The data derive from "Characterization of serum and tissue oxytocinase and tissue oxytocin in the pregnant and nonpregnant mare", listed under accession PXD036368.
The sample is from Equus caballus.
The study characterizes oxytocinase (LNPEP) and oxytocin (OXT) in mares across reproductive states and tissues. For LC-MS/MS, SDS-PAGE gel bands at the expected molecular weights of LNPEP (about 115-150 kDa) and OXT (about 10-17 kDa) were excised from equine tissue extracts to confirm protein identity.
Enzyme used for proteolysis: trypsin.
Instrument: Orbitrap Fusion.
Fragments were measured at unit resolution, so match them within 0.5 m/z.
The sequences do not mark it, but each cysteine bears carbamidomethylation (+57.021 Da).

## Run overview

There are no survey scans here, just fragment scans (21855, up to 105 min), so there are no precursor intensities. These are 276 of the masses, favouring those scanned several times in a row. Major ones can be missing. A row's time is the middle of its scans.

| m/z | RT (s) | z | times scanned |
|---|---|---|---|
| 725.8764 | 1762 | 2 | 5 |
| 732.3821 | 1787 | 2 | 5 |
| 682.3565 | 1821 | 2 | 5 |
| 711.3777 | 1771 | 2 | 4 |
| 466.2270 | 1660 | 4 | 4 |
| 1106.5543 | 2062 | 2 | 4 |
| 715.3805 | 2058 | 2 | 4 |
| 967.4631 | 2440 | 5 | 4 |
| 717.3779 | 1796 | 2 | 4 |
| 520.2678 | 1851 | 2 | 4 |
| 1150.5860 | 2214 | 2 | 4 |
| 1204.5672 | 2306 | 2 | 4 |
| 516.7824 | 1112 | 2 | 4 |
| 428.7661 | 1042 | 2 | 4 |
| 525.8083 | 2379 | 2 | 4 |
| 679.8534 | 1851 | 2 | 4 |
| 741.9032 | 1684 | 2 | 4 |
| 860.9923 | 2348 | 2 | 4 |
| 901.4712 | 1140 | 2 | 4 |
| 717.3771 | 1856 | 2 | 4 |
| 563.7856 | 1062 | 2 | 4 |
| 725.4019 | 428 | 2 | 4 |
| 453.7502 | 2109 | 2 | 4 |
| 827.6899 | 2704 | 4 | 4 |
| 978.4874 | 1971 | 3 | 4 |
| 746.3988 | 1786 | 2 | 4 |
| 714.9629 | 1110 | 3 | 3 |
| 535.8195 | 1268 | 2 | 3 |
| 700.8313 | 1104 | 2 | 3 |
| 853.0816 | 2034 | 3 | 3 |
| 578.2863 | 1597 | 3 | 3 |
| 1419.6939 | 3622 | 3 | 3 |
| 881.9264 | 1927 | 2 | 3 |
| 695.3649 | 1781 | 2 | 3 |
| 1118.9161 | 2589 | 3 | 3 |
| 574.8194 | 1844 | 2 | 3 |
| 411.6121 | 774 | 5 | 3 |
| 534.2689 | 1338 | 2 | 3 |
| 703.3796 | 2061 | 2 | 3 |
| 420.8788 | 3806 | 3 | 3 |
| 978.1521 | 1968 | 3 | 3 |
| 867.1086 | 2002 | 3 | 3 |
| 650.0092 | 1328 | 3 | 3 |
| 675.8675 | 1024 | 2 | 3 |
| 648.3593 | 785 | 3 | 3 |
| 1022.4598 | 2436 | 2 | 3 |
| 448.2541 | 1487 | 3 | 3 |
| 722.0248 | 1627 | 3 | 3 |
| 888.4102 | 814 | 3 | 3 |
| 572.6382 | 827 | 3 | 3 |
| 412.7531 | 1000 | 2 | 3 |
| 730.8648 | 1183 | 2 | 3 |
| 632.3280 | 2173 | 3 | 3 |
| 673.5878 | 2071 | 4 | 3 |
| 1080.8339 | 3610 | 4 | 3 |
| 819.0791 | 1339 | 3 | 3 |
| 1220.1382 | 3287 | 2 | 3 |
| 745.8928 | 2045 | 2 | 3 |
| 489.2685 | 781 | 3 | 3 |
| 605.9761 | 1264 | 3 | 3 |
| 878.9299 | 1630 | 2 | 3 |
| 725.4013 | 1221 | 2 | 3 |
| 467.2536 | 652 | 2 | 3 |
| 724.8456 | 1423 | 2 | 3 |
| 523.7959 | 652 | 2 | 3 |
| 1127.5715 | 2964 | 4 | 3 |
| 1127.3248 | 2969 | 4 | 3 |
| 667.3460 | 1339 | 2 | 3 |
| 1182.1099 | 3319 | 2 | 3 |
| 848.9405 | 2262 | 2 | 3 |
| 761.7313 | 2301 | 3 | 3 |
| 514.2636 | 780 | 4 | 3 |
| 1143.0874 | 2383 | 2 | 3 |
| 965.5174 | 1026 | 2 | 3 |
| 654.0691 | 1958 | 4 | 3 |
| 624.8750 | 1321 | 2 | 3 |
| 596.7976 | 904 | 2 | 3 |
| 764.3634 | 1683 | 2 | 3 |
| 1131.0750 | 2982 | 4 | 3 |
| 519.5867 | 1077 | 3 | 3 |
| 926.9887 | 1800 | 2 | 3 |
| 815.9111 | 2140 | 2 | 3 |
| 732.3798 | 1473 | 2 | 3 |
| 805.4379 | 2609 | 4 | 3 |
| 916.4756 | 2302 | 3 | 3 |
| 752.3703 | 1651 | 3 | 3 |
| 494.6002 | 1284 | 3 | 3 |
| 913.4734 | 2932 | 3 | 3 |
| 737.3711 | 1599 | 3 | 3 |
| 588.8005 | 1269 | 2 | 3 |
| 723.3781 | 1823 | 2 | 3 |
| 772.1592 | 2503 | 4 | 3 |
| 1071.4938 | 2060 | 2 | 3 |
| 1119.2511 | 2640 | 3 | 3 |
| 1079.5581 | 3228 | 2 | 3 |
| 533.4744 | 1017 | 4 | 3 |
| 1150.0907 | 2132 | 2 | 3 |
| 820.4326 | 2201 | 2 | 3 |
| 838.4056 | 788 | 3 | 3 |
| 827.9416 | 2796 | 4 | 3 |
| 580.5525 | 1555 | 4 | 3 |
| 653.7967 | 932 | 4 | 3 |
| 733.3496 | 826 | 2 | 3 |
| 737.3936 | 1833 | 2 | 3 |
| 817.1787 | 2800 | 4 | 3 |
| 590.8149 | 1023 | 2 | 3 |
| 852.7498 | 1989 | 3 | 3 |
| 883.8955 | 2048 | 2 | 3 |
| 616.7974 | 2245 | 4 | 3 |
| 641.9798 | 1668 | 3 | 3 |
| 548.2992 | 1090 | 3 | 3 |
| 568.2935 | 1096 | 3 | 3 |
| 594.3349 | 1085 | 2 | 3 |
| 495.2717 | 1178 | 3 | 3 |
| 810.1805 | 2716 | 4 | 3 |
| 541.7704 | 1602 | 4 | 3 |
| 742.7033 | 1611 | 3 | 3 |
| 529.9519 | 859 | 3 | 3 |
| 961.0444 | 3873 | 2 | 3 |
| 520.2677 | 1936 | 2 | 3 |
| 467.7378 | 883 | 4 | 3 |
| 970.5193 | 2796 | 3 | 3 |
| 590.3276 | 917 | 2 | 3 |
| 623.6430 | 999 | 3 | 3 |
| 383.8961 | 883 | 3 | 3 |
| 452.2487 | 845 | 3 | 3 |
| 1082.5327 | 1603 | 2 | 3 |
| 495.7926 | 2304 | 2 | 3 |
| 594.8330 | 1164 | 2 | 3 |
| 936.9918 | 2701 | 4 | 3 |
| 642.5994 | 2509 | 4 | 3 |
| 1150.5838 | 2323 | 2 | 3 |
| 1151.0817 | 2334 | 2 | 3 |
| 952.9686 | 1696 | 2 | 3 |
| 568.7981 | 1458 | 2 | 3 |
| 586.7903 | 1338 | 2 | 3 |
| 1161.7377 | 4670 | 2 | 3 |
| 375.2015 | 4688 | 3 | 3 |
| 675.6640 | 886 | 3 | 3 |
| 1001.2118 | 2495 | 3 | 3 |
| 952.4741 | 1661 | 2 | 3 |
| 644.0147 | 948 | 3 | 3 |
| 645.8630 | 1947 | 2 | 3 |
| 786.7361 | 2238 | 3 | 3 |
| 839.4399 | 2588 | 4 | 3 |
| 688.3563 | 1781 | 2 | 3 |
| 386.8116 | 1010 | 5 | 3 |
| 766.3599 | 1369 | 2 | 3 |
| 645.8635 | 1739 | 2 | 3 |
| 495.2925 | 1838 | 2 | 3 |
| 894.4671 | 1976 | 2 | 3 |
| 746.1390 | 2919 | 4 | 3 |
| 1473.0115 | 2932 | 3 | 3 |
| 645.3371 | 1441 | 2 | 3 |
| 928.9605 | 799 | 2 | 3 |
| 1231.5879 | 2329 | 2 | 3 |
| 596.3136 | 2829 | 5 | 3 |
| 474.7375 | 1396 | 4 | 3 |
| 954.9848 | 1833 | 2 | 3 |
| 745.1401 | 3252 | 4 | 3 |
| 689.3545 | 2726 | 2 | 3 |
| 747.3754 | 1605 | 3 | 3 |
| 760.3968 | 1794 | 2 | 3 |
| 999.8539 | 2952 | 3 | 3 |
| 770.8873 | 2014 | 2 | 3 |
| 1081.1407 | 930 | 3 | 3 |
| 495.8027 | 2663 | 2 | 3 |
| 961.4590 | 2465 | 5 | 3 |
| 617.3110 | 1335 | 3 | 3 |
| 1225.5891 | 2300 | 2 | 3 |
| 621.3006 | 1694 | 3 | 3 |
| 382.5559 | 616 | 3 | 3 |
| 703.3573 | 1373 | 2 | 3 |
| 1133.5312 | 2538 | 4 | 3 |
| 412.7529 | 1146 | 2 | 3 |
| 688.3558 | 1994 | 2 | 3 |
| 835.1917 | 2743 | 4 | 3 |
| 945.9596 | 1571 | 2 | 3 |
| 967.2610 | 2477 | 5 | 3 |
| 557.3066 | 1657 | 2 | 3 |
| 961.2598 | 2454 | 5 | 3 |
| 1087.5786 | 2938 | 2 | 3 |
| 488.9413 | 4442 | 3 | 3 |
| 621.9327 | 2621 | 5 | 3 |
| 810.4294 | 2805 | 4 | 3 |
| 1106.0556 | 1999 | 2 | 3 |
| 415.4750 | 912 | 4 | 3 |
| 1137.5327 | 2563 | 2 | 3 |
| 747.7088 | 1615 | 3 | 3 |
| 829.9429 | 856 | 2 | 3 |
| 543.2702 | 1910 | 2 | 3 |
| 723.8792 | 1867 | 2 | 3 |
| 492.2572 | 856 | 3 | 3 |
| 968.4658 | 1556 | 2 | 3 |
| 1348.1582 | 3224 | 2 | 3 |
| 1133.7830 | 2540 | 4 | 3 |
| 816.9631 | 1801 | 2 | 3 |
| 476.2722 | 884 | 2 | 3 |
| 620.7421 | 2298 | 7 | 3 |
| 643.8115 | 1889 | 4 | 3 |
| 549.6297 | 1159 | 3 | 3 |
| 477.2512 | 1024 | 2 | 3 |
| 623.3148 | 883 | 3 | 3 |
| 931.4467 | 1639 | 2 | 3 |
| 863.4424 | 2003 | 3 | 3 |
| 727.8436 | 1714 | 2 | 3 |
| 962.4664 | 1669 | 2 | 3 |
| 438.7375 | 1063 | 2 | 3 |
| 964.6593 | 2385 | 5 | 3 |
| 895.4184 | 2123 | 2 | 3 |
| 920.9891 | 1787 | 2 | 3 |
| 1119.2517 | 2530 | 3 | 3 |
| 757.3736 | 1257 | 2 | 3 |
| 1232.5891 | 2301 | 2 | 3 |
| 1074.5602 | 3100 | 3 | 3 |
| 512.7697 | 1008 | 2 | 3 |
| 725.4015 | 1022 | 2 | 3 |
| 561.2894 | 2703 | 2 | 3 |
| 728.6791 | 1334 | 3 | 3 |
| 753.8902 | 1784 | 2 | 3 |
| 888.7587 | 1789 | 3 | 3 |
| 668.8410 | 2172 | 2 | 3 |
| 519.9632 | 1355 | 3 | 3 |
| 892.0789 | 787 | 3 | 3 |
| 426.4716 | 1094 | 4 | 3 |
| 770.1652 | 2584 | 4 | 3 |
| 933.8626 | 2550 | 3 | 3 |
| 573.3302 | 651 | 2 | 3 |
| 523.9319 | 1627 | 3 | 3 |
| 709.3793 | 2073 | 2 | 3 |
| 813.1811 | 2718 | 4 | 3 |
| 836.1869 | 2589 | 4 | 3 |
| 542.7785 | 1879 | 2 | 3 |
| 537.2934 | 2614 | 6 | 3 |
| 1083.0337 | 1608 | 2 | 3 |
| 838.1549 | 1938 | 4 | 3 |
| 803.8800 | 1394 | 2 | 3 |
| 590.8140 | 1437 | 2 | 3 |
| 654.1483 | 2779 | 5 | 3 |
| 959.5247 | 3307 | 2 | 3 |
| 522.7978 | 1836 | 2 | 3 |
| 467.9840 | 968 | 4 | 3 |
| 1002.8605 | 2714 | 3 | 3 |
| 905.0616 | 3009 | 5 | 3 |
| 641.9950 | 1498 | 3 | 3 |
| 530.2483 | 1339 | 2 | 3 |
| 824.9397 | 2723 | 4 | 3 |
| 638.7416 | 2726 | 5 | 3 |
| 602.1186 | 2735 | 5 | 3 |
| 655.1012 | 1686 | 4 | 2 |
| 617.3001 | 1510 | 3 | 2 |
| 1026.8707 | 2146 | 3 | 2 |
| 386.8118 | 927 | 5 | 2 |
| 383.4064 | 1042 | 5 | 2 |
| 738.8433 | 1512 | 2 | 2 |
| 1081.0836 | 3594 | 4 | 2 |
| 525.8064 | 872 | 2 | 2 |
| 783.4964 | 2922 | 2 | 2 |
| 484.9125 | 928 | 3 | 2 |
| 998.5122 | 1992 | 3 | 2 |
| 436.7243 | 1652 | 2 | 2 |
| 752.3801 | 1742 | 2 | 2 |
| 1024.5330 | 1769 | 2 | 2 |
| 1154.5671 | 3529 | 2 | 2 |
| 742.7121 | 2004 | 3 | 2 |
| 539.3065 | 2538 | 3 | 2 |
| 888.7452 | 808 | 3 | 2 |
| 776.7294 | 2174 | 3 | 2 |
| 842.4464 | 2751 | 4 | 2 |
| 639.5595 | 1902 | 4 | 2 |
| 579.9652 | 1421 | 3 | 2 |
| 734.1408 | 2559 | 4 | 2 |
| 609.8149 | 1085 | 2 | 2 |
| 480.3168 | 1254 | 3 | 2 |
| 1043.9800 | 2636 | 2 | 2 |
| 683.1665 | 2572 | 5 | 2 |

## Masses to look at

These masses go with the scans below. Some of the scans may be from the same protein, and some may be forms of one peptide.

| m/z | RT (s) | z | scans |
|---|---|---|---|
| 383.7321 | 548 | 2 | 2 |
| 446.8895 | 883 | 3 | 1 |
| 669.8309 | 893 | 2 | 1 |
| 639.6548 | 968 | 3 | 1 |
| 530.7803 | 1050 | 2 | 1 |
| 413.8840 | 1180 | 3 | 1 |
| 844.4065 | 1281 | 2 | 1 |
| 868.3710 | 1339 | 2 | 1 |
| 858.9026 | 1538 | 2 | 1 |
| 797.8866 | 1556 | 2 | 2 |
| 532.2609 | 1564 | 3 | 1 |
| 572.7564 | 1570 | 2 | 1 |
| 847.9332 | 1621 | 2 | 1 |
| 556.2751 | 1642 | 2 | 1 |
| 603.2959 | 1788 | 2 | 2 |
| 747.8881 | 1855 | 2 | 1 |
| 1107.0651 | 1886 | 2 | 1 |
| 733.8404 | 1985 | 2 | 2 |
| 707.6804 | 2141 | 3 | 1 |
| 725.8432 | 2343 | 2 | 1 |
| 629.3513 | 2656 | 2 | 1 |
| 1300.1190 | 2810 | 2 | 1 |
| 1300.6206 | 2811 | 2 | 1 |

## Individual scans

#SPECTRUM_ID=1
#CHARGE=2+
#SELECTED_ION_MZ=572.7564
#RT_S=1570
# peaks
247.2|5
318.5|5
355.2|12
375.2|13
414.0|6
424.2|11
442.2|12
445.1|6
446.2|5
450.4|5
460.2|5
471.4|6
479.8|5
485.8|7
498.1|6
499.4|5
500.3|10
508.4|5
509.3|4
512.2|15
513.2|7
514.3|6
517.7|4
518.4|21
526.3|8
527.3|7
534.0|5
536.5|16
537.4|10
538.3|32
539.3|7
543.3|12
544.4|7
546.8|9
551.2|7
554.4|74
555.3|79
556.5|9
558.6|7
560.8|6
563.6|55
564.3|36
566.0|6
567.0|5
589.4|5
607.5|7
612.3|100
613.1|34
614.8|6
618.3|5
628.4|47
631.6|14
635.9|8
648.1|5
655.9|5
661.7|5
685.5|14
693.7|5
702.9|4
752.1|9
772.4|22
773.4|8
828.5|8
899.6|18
Candidate: EGWSFYNNK, probability 99%
Identified fragments: 355.2 b3-H2O, 375.2 y3, 442.2 b4-H2O, 460.2 b4, 538.3 y4, 539.3 y4 M+1, 563.6 precursor-H2O^2, 589.4 b5-H2O, 685.5 y5, 772.4 y6, 773.4 y6 M+1

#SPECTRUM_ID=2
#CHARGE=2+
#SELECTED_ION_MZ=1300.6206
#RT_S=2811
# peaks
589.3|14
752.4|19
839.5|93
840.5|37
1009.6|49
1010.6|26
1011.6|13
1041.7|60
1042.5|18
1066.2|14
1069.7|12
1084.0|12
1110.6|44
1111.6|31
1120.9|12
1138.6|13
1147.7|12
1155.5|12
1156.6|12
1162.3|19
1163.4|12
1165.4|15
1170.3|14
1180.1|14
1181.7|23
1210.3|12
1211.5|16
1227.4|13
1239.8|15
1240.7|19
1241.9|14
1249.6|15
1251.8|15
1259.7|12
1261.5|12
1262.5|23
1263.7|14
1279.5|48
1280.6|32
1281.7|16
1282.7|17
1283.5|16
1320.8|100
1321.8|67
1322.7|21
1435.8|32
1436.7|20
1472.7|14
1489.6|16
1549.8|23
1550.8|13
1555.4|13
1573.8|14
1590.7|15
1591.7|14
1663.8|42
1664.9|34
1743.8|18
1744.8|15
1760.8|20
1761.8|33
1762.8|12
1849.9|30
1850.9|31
Candidate: FEGSESLWNNDPLTGISYQINSK isolated at M+1, probability 99%
Identified fragments: 589.3 y5, 752.4 y6, 839.5 y7, 840.5 y7 M+1, 1009.6 y9, 1010.6 y9 M+1, 1110.6 y10, 1111.6 y10 M+1, 1162.3 y21^2, 1261.5 b11-H2O, 1262.5 b11-NH3, 1263.7 b11-NH3 M+1, 1279.5 b11, 1280.6 b11 M+1, 1320.8 y12, 1321.8 y12 M+1, 1435.8 y13, 1436.7 y13 M+1, 1472.7 b13-NH3, 1489.6 b13, 1549.8 y14, 1550.8 y14 M+1, 1573.8 b14-NH3, 1590.7 b14, 1591.7 b14 M+1, 1663.8 y15, 1664.9 y15 M+1, 1743.8 b16-NH3, 1744.8 b16-NH3 M+1, 1760.8 b16, 1849.9 y16, 1850.9 y16 M+1

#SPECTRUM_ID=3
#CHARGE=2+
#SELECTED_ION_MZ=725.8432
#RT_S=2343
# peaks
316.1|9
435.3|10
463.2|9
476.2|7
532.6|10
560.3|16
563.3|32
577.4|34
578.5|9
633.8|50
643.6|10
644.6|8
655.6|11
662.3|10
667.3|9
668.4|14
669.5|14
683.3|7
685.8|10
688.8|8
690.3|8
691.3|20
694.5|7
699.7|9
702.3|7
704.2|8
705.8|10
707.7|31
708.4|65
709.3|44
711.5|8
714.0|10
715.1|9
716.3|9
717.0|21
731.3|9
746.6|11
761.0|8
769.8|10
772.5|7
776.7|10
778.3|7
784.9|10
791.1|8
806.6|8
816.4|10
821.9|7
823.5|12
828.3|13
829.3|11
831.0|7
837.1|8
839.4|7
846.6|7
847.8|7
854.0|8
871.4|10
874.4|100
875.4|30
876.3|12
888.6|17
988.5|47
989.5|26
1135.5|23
Candidate: LAMFNPDVSWDR, probability 99%
Identified fragments: 316.1 b3, 435.3 a4, 463.2 b4, 476.2 y3, 560.3 b5-NH3, 563.3 y4, 577.4 b5, 578.5 b5 M+1, 633.8 y10^2, 662.3 y5, 669.5 y11^2, 717.0 precursor-H2O^2, 772.5 b7-NH3, 871.4 b8-NH3, 874.4 y7, 875.4 y7 M+1, 988.5 y8, 989.5 y8 M+1, 1135.5 y9

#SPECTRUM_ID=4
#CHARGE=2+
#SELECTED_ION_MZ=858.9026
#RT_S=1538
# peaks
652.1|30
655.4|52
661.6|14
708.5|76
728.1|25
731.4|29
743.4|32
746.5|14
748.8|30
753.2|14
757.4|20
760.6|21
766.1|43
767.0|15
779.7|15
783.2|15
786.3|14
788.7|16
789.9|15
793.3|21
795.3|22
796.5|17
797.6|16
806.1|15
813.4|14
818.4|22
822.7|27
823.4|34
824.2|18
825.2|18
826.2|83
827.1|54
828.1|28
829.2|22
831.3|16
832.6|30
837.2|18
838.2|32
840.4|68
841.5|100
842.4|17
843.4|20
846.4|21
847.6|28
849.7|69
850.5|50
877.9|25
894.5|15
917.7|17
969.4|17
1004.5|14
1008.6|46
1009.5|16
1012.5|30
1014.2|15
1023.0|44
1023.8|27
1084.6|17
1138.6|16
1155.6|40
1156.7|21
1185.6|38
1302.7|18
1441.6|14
Candidate: GEDLFFNYGNRQEK, probability 99%
Identified fragments: 652.1 y10^2, 708.5 y11^2, 731.4 y6, 766.1 y12^2, 823.4 b7, 824.2 b7 M+1, 849.7 precursor-H2O^2, 894.5 y7, 969.4 b8-NH3, 1008.6 y8, 1009.5 y8 M+1, 1138.6 y9-NH3, 1155.6 y9, 1156.7 y9 M+1, 1302.7 y10, 1441.6 b12

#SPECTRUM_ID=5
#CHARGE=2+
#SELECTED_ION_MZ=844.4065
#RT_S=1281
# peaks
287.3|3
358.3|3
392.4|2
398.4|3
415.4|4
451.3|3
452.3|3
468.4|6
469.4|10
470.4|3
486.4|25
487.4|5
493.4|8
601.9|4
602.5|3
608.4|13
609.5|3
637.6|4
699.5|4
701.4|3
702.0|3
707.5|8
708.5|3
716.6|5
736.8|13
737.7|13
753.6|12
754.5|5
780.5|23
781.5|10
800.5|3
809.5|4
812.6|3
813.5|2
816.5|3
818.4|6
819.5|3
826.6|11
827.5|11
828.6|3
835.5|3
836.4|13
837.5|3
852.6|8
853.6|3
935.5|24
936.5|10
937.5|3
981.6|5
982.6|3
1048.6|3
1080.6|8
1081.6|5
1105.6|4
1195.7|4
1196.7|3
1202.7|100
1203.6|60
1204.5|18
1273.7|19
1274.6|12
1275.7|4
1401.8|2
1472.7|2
Candidate: SQAQAPGIVEVDTGCR, probability 99%
Identified fragments: 287.3 b3, 392.4 y3, 398.4 b4-NH3, 415.4 b4, 469.4 b5-NH3, 470.4 b5-NH3 M+1, 486.4 b5, 487.4 b5 M+1, 493.4 y4, 601.9 y11^2, 608.4 y5, 609.5 y5 M+1, 637.6 y12^2, 707.5 y6, 708.5 y6 M+1, 753.6 b8, 754.5 b8 M+1, 818.4 y7-H2O, 836.4 y7, 837.5 y7 M+1, 852.6 b9, 853.6 b9 M+1, 935.5 y8, 936.5 y8 M+1, 981.6 b10, 982.6 b10 M+1, 1048.6 y9, 1080.6 b11, 1081.6 b11 M+1, 1105.6 y10, 1195.7 b12, 1196.7 b12 M+1, 1202.7 y11, 1203.6 y11 M+1, 1273.7 y12, 1274.6 y12 M+1, 1401.8 y13, 1472.7 y14

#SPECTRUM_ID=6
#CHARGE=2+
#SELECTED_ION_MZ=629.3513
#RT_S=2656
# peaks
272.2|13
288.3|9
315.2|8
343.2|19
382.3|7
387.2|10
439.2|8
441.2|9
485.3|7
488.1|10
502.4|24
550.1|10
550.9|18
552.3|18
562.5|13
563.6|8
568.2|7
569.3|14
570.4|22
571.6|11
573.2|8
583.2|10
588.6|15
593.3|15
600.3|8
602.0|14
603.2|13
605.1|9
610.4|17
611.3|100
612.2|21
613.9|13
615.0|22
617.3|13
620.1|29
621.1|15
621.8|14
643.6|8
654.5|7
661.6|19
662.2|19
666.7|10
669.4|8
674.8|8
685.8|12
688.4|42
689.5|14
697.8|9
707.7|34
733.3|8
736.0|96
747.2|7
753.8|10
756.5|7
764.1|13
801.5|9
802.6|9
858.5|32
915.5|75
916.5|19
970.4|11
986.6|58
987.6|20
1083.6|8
Candidate: TGIAGGLWDVLR, probability 99%
Identified fragments: 272.2 b3, 288.3 y2, 315.2 a4, 343.2 b4, 382.3 b5-H2O, 387.2 y3, 439.2 b6-H2O, 485.3 y4-NH3, 502.4 y4, 552.3 b7-H2O, 570.4 b7, 571.6 b7 M+1, 688.4 y5, 689.5 y5 M+1, 756.5 b8, 801.5 y6, 858.5 y7, 915.5 y8, 916.5 y8 M+1, 970.4 b10, 986.6 y9, 987.6 y9 M+1, 1083.6 b11

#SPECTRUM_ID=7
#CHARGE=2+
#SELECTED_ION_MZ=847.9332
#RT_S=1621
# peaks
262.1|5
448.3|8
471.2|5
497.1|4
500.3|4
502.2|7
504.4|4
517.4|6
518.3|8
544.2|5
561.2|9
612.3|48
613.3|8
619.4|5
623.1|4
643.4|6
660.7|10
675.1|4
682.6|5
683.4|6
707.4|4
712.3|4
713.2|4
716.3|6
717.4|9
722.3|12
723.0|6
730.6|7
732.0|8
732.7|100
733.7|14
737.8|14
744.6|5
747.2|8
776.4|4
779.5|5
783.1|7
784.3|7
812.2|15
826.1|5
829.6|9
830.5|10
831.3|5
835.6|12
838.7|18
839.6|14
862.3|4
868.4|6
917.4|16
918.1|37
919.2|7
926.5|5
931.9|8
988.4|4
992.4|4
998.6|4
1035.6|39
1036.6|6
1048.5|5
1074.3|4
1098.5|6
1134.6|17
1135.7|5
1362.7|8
Candidate: NFADLVSIQSESEKK, probability 99%
Identified fragments: 262.1 b2, 448.3 b4, 518.3 y9^2, 544.2 b5-NH3, 561.2 b5, 643.4 b6-NH3, 707.4 y6, 717.4 y13^2, 747.2 b7, 835.6 y7, 838.7 precursor-H2O^2, 988.4 b9, 1035.6 y9, 1036.6 y9 M+1, 1134.6 y10, 1135.7 y10 M+1, 1362.7 y12

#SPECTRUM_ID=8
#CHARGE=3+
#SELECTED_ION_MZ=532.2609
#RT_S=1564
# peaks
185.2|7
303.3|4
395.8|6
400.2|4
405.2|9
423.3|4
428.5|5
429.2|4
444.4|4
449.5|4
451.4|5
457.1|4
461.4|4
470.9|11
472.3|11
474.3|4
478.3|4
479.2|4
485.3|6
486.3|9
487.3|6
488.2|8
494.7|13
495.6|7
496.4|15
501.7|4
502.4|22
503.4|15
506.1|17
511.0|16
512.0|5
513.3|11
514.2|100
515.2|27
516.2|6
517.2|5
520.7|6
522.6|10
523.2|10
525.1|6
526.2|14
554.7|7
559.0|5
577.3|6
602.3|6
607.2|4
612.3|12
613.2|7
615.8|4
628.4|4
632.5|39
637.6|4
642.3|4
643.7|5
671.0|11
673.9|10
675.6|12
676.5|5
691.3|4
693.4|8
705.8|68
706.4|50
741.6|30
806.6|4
Candidate: LAM(+15.99)FNPDVSWDRK, probability 99%
Identified fragments: 185.2 b2, 303.3 y2, 395.8 y6^2, 400.2 y3-H2O, 470.9 y11^3, 494.7 y12^3, 496.4 b9^2, 501.7 y8^2, 559.0 y9^2, 632.5 y10^2, 691.3 y5, 705.8 y11^2, 741.6 y12^2

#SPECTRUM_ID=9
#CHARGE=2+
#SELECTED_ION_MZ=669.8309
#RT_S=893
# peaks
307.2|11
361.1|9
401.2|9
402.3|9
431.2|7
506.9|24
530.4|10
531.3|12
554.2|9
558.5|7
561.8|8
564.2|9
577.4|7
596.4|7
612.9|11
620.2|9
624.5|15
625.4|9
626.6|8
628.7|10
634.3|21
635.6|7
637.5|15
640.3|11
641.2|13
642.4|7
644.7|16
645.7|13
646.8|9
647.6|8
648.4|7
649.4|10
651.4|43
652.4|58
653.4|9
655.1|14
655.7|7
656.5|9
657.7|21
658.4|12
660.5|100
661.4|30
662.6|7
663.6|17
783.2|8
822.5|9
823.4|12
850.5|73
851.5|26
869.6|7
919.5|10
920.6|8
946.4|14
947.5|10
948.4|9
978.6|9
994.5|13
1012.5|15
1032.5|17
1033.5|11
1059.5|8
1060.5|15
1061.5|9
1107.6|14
Candidate: ACEKPLGYICK, probability 99%
Identified fragments: 307.2 y2, 361.1 b3, 402.3 y3-H2O, 640.3 y5, 660.5 precursor-H2O^2, 850.5 y7, 851.5 y7 M+1, 919.5 b8, 978.6 y8, 1032.5 b9, 1033.5 b9 M+1, 1107.6 y9

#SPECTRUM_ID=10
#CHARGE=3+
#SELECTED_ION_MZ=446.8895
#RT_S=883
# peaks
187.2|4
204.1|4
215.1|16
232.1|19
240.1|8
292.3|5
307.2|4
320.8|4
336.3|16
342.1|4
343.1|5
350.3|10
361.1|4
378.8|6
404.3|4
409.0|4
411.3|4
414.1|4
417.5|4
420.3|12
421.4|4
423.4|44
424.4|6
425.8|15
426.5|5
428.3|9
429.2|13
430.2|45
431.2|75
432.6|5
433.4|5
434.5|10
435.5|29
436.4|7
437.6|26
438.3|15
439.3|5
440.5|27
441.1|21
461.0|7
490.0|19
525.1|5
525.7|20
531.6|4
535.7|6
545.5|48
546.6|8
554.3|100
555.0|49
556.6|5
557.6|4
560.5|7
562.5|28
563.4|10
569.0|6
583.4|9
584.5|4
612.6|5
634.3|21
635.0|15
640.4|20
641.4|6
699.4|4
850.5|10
The same neutral mass as scan 9, at another charge and at about the same time. Shared peaks include that scan's b3, y2, y5 and y7.
Candidate: ACEKPLGYICK, probability 99%
Identified fragments: 204.1 a2, 232.1 b2, 307.2 y2, 320.8 y5^2, 350.3 b6^2, 361.1 b3, 378.8 b7^2, 420.3 y3, 421.4 y3 M+1, 423.4 y10^3, 425.8 y7^2, 441.1 precursor-H2O^3, 490.0 y8^2, 545.5 y9-H2O^2, 554.3 y9^2, 583.4 y4, 584.5 y4 M+1, 634.3 y10^2, 640.4 y5, 641.4 y5 M+1, 699.4 b6, 850.5 y7

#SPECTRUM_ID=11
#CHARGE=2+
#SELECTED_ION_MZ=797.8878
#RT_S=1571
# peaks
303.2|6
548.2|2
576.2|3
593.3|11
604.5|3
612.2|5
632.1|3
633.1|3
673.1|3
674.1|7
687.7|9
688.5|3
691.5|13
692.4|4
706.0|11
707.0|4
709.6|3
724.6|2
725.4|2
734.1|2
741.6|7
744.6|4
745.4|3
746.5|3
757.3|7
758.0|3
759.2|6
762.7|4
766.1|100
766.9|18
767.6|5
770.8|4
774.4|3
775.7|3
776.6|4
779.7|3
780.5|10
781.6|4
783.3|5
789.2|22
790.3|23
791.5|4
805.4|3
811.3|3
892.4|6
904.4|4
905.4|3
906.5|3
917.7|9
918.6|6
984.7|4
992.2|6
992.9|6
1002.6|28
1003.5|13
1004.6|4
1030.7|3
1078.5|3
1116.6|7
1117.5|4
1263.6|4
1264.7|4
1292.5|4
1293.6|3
The same neutral mass as scan 8, at another charge and at about the same time. The peaks in common include that scan's y2, y5 and y11^2.
Candidate: LAM(+15.99)FNPDVSWDRK, probability 99%
Identified fragments: 303.2 y2, 576.2 b5-NH3, 593.3 b5, 604.5 y4, 691.5 y5, 692.4 y5 M+1, 706.0 y11^2, 789.2 precursor-H2O^2, 790.3 y6, 791.5 y6 M+1, 805.4 b7, 1002.6 y8, 1003.5 y8 M+1, 1116.6 y9, 1117.5 y9 M+1, 1263.6 y10, 1264.7 y10 M+1, 1292.5 b11, 1293.6 b11 M+1

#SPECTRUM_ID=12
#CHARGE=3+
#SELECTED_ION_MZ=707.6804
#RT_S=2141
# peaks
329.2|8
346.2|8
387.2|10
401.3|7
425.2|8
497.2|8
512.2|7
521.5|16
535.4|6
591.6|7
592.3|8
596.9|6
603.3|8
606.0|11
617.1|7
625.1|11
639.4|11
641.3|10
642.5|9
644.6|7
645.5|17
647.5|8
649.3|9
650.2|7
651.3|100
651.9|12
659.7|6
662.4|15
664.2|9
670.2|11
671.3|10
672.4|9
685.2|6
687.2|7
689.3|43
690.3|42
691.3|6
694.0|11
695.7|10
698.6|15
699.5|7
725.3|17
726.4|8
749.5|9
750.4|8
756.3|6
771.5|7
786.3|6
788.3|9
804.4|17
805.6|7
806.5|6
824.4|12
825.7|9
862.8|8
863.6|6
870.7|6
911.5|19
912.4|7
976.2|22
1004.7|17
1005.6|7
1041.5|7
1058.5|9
Candidate: LGPNDQYKFFSVNVDYSK, probability 99%
Identified fragments: 497.2 b5, 512.2 y4, 603.3 y10^2, 606.0 b10^2, 625.1 b6, 649.3 b11^2, 651.3 y16^3, 670.2 y17^3, 725.3 y6, 726.4 y6 M+1, 788.3 b7, 824.4 y7, 911.5 y8, 912.4 y8 M+1, 976.2 y16^2, 1004.7 y17^2, 1041.5 y9-NH3, 1058.5 y9

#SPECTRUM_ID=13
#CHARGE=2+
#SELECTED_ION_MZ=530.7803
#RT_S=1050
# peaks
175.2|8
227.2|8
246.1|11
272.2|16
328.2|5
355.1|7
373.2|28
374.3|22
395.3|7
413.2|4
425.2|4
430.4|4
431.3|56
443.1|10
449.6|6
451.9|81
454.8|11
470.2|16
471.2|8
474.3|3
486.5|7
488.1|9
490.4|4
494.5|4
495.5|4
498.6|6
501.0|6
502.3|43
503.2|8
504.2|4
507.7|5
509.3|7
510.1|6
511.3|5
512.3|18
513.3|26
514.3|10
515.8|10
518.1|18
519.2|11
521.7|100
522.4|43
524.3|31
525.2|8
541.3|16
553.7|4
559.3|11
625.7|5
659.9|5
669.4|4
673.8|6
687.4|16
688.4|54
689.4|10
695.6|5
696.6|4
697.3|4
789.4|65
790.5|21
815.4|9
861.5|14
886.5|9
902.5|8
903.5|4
Candidate: SALTWQQAR, probability 99%
Identified fragments: 175.2 y1, 246.1 y2, 272.2 b3, 355.1 b4-H2O, 373.2 b4, 374.3 y3, 395.3 y6^2, 451.9 y7^2, 502.3 y4, 503.2 y4 M+1, 521.7 precursor-H2O^2, 541.3 b5-H2O, 559.3 b5, 669.4 b6-H2O, 687.4 b6, 688.4 y5, 689.4 y5 M+1, 789.4 y6, 790.5 y6 M+1, 815.4 b7, 886.5 b8, 902.5 y7, 903.5 y7 M+1

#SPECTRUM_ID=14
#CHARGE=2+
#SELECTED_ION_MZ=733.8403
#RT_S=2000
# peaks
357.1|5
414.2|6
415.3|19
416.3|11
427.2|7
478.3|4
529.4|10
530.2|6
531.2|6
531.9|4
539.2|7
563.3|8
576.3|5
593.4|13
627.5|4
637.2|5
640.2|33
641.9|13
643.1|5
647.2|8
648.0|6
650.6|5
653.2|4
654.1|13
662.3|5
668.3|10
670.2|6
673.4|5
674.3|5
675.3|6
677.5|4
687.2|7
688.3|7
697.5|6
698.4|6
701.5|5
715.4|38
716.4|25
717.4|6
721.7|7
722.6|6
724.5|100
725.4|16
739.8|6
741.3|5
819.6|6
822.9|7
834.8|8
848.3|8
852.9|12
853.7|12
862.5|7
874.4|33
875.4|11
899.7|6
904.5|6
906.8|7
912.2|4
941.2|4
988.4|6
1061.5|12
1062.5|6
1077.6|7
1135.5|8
Compared with scan 3, the neutral mass is about 15.99 Da heavier. Recurring here: that scan's y4, y5, y7, y8 and y9. Shifted by that mass, divided by the ion's charge: scan 3's b5 to 593.4, y10^2 to 641.9.
Candidate: LAM(+15.99)FNPDVSWDR, probability 99%
Identified fragments: 563.3 y4, 576.3 b5-NH3, 593.4 b5, 641.9 y10^2, 662.3 y5, 668.3 y11-H2O^2, 673.4 b6-NH3, 724.5 precursor-H2O^2, 874.4 y7, 875.4 y7 M+1, 904.5 b8, 988.4 y8, 1135.5 y9

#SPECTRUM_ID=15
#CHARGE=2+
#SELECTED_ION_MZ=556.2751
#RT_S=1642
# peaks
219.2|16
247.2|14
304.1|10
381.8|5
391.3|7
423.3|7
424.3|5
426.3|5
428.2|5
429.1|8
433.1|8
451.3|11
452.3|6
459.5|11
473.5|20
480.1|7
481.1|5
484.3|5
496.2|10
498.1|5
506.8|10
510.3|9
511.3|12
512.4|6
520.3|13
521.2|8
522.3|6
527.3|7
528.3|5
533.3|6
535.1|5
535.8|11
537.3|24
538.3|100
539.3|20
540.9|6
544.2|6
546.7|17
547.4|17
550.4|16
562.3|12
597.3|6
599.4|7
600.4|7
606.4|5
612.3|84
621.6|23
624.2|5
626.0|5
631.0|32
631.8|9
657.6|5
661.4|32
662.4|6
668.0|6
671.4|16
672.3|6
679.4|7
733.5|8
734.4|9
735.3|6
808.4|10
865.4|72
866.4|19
Candidate: VFGFVEEER, probability 99%
Identified fragments: 219.2 a2, 247.2 b2, 304.1 y2 or b3, 423.3 a4, 451.3 b4, 506.8 y8^2, 547.4 precursor-H2O^2, 550.4 b5, 562.3 y4, 661.4 y5, 662.4 y5 M+1, 679.4 b6, 808.4 y6 or b7, 865.4 y7, 866.4 y7 M+1

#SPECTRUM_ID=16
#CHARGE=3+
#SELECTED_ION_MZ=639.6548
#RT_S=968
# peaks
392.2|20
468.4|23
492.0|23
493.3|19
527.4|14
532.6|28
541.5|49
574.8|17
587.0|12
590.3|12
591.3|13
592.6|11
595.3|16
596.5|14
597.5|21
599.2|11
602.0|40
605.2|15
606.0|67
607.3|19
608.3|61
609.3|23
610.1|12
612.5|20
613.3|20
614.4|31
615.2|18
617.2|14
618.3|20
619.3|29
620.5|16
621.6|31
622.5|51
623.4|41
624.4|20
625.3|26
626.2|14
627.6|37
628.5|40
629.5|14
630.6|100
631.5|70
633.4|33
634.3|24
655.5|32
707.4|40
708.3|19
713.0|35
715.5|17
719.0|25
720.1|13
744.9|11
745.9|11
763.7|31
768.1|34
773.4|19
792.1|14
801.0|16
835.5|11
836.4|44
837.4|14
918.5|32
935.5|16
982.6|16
Compared with scan 5, this peptide measures about 229.14 Da heavier. The peaks in common include that scan's y3, y4, y5, y6, y7, y8 and y11^2. Moved by the same mass: that scan's b5 to 715.5 (b7 here), b8 to 982.6 (b10 here).
Candidate: TKSQAQAPGIVEVDTGCR, probability 99%
Identified fragments: 392.2 y3, 492.0 b10^2, 493.3 y4, 541.5 b11^2, 590.3 y5-H2O, 602.0 y11^2, 606.0 b12^2, 608.3 y5, 609.3 y5 M+1, 655.5 b13^2, 707.4 y6, 708.3 y6 M+1, 713.0 b14^2, 715.5 b7, 763.7 b15^2, 792.1 b16^2 or y15-H2O^2, 801.0 y15^2, 836.4 y7, 837.4 y7 M+1, 935.5 y8, 982.6 b10

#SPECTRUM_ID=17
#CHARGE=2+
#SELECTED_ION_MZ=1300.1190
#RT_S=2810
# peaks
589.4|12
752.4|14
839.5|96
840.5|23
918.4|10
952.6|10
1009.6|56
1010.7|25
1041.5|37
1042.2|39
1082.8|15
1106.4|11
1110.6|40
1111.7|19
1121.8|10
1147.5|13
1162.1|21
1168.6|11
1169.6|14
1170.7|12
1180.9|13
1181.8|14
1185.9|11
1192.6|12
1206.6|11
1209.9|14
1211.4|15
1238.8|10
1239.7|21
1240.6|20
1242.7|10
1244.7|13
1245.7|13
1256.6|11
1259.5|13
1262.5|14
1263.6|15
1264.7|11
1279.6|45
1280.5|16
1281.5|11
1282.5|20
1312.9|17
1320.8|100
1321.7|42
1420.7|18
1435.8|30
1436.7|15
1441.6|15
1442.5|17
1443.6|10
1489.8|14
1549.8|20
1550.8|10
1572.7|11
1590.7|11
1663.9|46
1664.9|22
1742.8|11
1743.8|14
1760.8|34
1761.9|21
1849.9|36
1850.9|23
Candidate: FEGSESLWNNDPLTGISYQINSK, probability 99%
Identified fragments: 589.4 y5, 752.4 y6, 839.5 y7, 840.5 y7 M+1, 918.4 b8-H2O, 952.6 y8, 1009.6 y9, 1010.7 y9 M+1, 1110.6 y10, 1111.7 y10 M+1, 1147.5 b10-NH3, 1162.1 y21^2, 1262.5 b11-NH3, 1279.6 b11, 1280.5 b11 M+1, 1320.8 y12, 1321.7 y12 M+1, 1435.8 y13, 1436.7 y13 M+1, 1489.8 b13, 1549.8 y14, 1550.8 y14 M+1, 1572.7 b14-H2O, 1590.7 b14, 1663.9 y15, 1664.9 y15 M+1, 1742.8 b16-H2O, 1743.8 b16-NH3, 1760.8 b16, 1761.9 b16 M+1, 1849.9 y16, 1850.9 y16 M+1

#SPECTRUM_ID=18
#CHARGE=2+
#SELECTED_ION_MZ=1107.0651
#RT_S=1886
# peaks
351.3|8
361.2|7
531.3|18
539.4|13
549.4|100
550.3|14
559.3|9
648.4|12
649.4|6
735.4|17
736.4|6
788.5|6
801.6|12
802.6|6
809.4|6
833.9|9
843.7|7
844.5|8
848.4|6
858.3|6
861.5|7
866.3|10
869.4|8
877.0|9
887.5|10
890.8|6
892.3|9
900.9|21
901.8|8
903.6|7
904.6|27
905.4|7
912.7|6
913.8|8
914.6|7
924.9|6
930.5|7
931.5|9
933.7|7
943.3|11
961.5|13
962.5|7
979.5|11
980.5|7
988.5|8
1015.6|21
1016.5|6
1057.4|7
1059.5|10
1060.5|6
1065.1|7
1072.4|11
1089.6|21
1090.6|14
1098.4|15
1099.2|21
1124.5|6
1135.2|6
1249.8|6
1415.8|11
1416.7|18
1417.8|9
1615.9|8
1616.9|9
Candidate: ALGGDLASINNKEEQQAIWR, probability 90%
Identified fragments: 361.2 y2, 801.6 y6, 802.6 y6 M+1, 900.9 y15^2, 930.5 y7, 1059.5 y8, 1060.5 y8 M+1, 1098.4 precursor-H2O^2, 1415.8 y11, 1615.9 y13, 1616.9 y13 M+1

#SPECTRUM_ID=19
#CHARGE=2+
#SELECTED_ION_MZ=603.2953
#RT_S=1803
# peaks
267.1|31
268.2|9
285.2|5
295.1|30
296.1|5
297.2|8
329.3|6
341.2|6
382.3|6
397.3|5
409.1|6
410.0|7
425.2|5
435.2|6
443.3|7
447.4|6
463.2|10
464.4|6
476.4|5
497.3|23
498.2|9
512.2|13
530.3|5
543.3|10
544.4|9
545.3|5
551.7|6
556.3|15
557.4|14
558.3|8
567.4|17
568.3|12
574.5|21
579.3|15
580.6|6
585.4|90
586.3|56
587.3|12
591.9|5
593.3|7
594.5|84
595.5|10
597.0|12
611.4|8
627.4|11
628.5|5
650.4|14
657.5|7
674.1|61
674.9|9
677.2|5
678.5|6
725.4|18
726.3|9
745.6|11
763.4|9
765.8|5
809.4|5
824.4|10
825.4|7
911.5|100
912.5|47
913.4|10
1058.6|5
Compared with scan 12, this peptide measures about 915.44 Da lighter. Shared peaks include that scan's y4, y6, y7, y8 and y9.
Candidate: FFSVNVDYSK, probability 99%
Identified fragments: 267.1 a2, 295.1 b2, 382.3 b3, 397.3 y3, 463.2 b4-H2O, 512.2 y4, 567.4 a5, 593.3 y5-H2O, 594.5 precursor-H2O^2, 611.4 y5, 725.4 y6, 726.3 y6 M+1, 809.4 b7, 824.4 y7, 825.4 y7 M+1, 911.5 y8, 912.5 y8 M+1, 1058.6 y9

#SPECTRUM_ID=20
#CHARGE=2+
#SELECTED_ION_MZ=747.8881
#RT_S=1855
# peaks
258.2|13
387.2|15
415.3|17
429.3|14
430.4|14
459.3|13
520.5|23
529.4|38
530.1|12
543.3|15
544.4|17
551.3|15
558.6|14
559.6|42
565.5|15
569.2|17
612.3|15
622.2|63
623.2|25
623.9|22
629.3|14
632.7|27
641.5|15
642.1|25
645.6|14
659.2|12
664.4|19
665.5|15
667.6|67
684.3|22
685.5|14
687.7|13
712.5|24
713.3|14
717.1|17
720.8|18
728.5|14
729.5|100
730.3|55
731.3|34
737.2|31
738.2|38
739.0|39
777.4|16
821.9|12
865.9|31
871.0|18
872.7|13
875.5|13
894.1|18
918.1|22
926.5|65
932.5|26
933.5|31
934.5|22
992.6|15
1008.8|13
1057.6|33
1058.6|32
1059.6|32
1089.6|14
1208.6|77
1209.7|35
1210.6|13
Candidate: WVSESQIM(+15.99)SVALK isolated at M+1, probability 30%
Identified fragments: 258.2 a2, 664.4 y6, 717.1 b6, 738.2 precursor-H2O^2, 777.4 y7, 992.6 y9, 1208.6 y11, 1209.7 y11 M+1

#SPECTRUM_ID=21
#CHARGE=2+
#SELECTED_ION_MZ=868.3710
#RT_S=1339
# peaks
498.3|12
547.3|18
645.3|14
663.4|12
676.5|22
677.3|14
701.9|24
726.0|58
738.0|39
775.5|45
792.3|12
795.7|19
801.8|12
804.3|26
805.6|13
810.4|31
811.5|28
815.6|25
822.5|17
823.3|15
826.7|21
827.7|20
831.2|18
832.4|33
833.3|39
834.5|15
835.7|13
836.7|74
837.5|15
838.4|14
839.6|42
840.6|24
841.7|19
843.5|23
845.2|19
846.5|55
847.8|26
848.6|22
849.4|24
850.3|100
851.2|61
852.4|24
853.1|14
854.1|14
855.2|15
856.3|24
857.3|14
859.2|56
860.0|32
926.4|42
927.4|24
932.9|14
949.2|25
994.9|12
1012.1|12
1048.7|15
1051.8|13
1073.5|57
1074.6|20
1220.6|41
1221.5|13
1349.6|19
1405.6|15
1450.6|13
Candidate: GEVTEM(+15.99)FSYEESSPK, probability 99%
Identified fragments: 498.3 b5-H2O, 547.3 y5, 645.3 b6-H2O, 663.4 b6, 726.0 y12^2, 775.5 y13^2, 792.3 b7-H2O, 810.4 b7, 839.6 y7, 840.6 y7 M+1, 859.2 precursor-H2O^2, 926.4 y8, 927.4 y8 M+1, 1073.5 y9, 1074.6 y9 M+1, 1220.6 y10, 1221.5 y10 M+1, 1349.6 y11, 1405.6 b12, 1450.6 y12

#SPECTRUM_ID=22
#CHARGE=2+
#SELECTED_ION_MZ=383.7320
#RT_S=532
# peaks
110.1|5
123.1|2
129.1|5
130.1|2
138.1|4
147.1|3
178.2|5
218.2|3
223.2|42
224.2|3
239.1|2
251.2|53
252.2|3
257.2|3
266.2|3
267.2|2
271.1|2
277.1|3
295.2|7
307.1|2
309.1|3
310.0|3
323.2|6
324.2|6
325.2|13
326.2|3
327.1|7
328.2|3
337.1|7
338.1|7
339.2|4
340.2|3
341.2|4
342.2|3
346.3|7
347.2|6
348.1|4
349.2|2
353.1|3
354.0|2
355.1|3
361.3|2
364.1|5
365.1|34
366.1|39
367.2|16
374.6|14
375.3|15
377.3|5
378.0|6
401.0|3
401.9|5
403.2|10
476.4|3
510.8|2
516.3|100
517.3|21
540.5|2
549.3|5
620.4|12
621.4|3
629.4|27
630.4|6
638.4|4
Candidate: HILGQAK, probability 99%
Identified fragments: 129.1 y1-H2O, 147.1 y1, 218.2 y2, 223.2 a2, 251.2 b2, 374.6 precursor-H2O^2, 403.2 y4, 516.3 y5, 517.3 y5 M+1, 549.3 b5, 620.4 b6, 621.4 b6 M+1, 629.4 y6, 630.4 y6 M+1

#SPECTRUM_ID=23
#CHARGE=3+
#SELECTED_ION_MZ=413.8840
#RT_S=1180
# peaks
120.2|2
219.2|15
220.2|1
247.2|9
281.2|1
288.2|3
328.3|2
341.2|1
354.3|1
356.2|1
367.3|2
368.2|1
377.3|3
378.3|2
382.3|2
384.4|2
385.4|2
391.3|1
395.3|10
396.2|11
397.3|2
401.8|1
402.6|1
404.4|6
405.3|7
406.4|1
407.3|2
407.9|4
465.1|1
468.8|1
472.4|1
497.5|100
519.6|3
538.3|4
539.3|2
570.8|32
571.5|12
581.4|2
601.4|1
Candidate: VFGFVEEERK, probability 99%
Identified fragments: 219.2 a2, 247.2 b2, 395.3 y6^2, 497.5 y8^2, 538.3 b9-H2O^2, 570.8 y9^2

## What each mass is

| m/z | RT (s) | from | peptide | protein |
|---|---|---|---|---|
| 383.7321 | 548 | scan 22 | HILGQAK | NDUFA4 |
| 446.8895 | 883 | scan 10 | ACEKPLGYICK | MRC1 |
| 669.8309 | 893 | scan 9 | ACEKPLGYICK | MRC1 |
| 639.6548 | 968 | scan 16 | TKSQAQAPGIVEVDTGCR | MRC1 |
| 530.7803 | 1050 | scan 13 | SALTWQQAR | MRC1 |
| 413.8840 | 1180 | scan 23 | VFGFVEEERK | MRC1 |
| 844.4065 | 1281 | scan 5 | SQAQAPGIVEVDTGCR | MRC1 |
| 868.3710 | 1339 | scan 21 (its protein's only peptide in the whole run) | GEVTEM(+15.99)FSYEESSPK | HM13 (rests on one peptide) |
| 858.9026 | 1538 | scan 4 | GEDLFFNYGNRQEK | MRC1 |
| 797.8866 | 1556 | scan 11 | LAM(+15.99)FNPDVSWDRK | NDUFA4 |
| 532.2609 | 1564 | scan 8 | LAM(+15.99)FNPDVSWDRK | NDUFA4 |
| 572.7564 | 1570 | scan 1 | EGWSFYNNK | MRC1 |
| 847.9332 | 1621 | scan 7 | NFADLVSIQSESEKK | MRC1 |
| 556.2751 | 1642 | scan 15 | VFGFVEEER | MRC1 |
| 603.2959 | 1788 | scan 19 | FFSVNVDYSK | NDUFA4 |
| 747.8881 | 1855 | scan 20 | WVSESQIM(+15.99)SVALK isolated at M+1 (only a guess) | MRC1, if the peptide is right |
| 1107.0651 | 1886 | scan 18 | ALGGDLASINNKEEQQAIWR | MRC1 |
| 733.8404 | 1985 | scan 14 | LAM(+15.99)FNPDVSWDR | NDUFA4 |
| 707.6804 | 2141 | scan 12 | LGPNDQYKFFSVNVDYSK | NDUFA4 |
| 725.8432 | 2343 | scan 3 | LAMFNPDVSWDR | NDUFA4 |
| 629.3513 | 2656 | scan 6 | TGIAGGLWDVLR | MRC1 |
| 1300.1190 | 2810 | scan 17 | FEGSESLWNNDPLTGISYQINSK | MRC1 |
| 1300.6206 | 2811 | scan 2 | FEGSESLWNNDPLTGISYQINSK isolated at M+1 | MRC1 |

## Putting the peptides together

- Scans 1, 2, 4, 5, 6, 7, 9, 10, 13, 15, 16, 17, 18 and 23: 12 peptides of Macrophage mannose receptor 1 (MRC1, A0A3Q2KUR5). These scans cover residues 112-125, 213-244, 476-504, 604-615, 681-700, 830-844, 945-953 and 957-966 of its 1454 residues. Scan 20 may belong here too.
- Scans 3, 8, 11, 12, 14, 19 and 22: 5 peptides of Cytochrome c oxidase subunit NDUFA4 (NDUFA4, F6ZIP2). These scans cover residues 4-10, 36-48 and 57-74 of its 82 residues.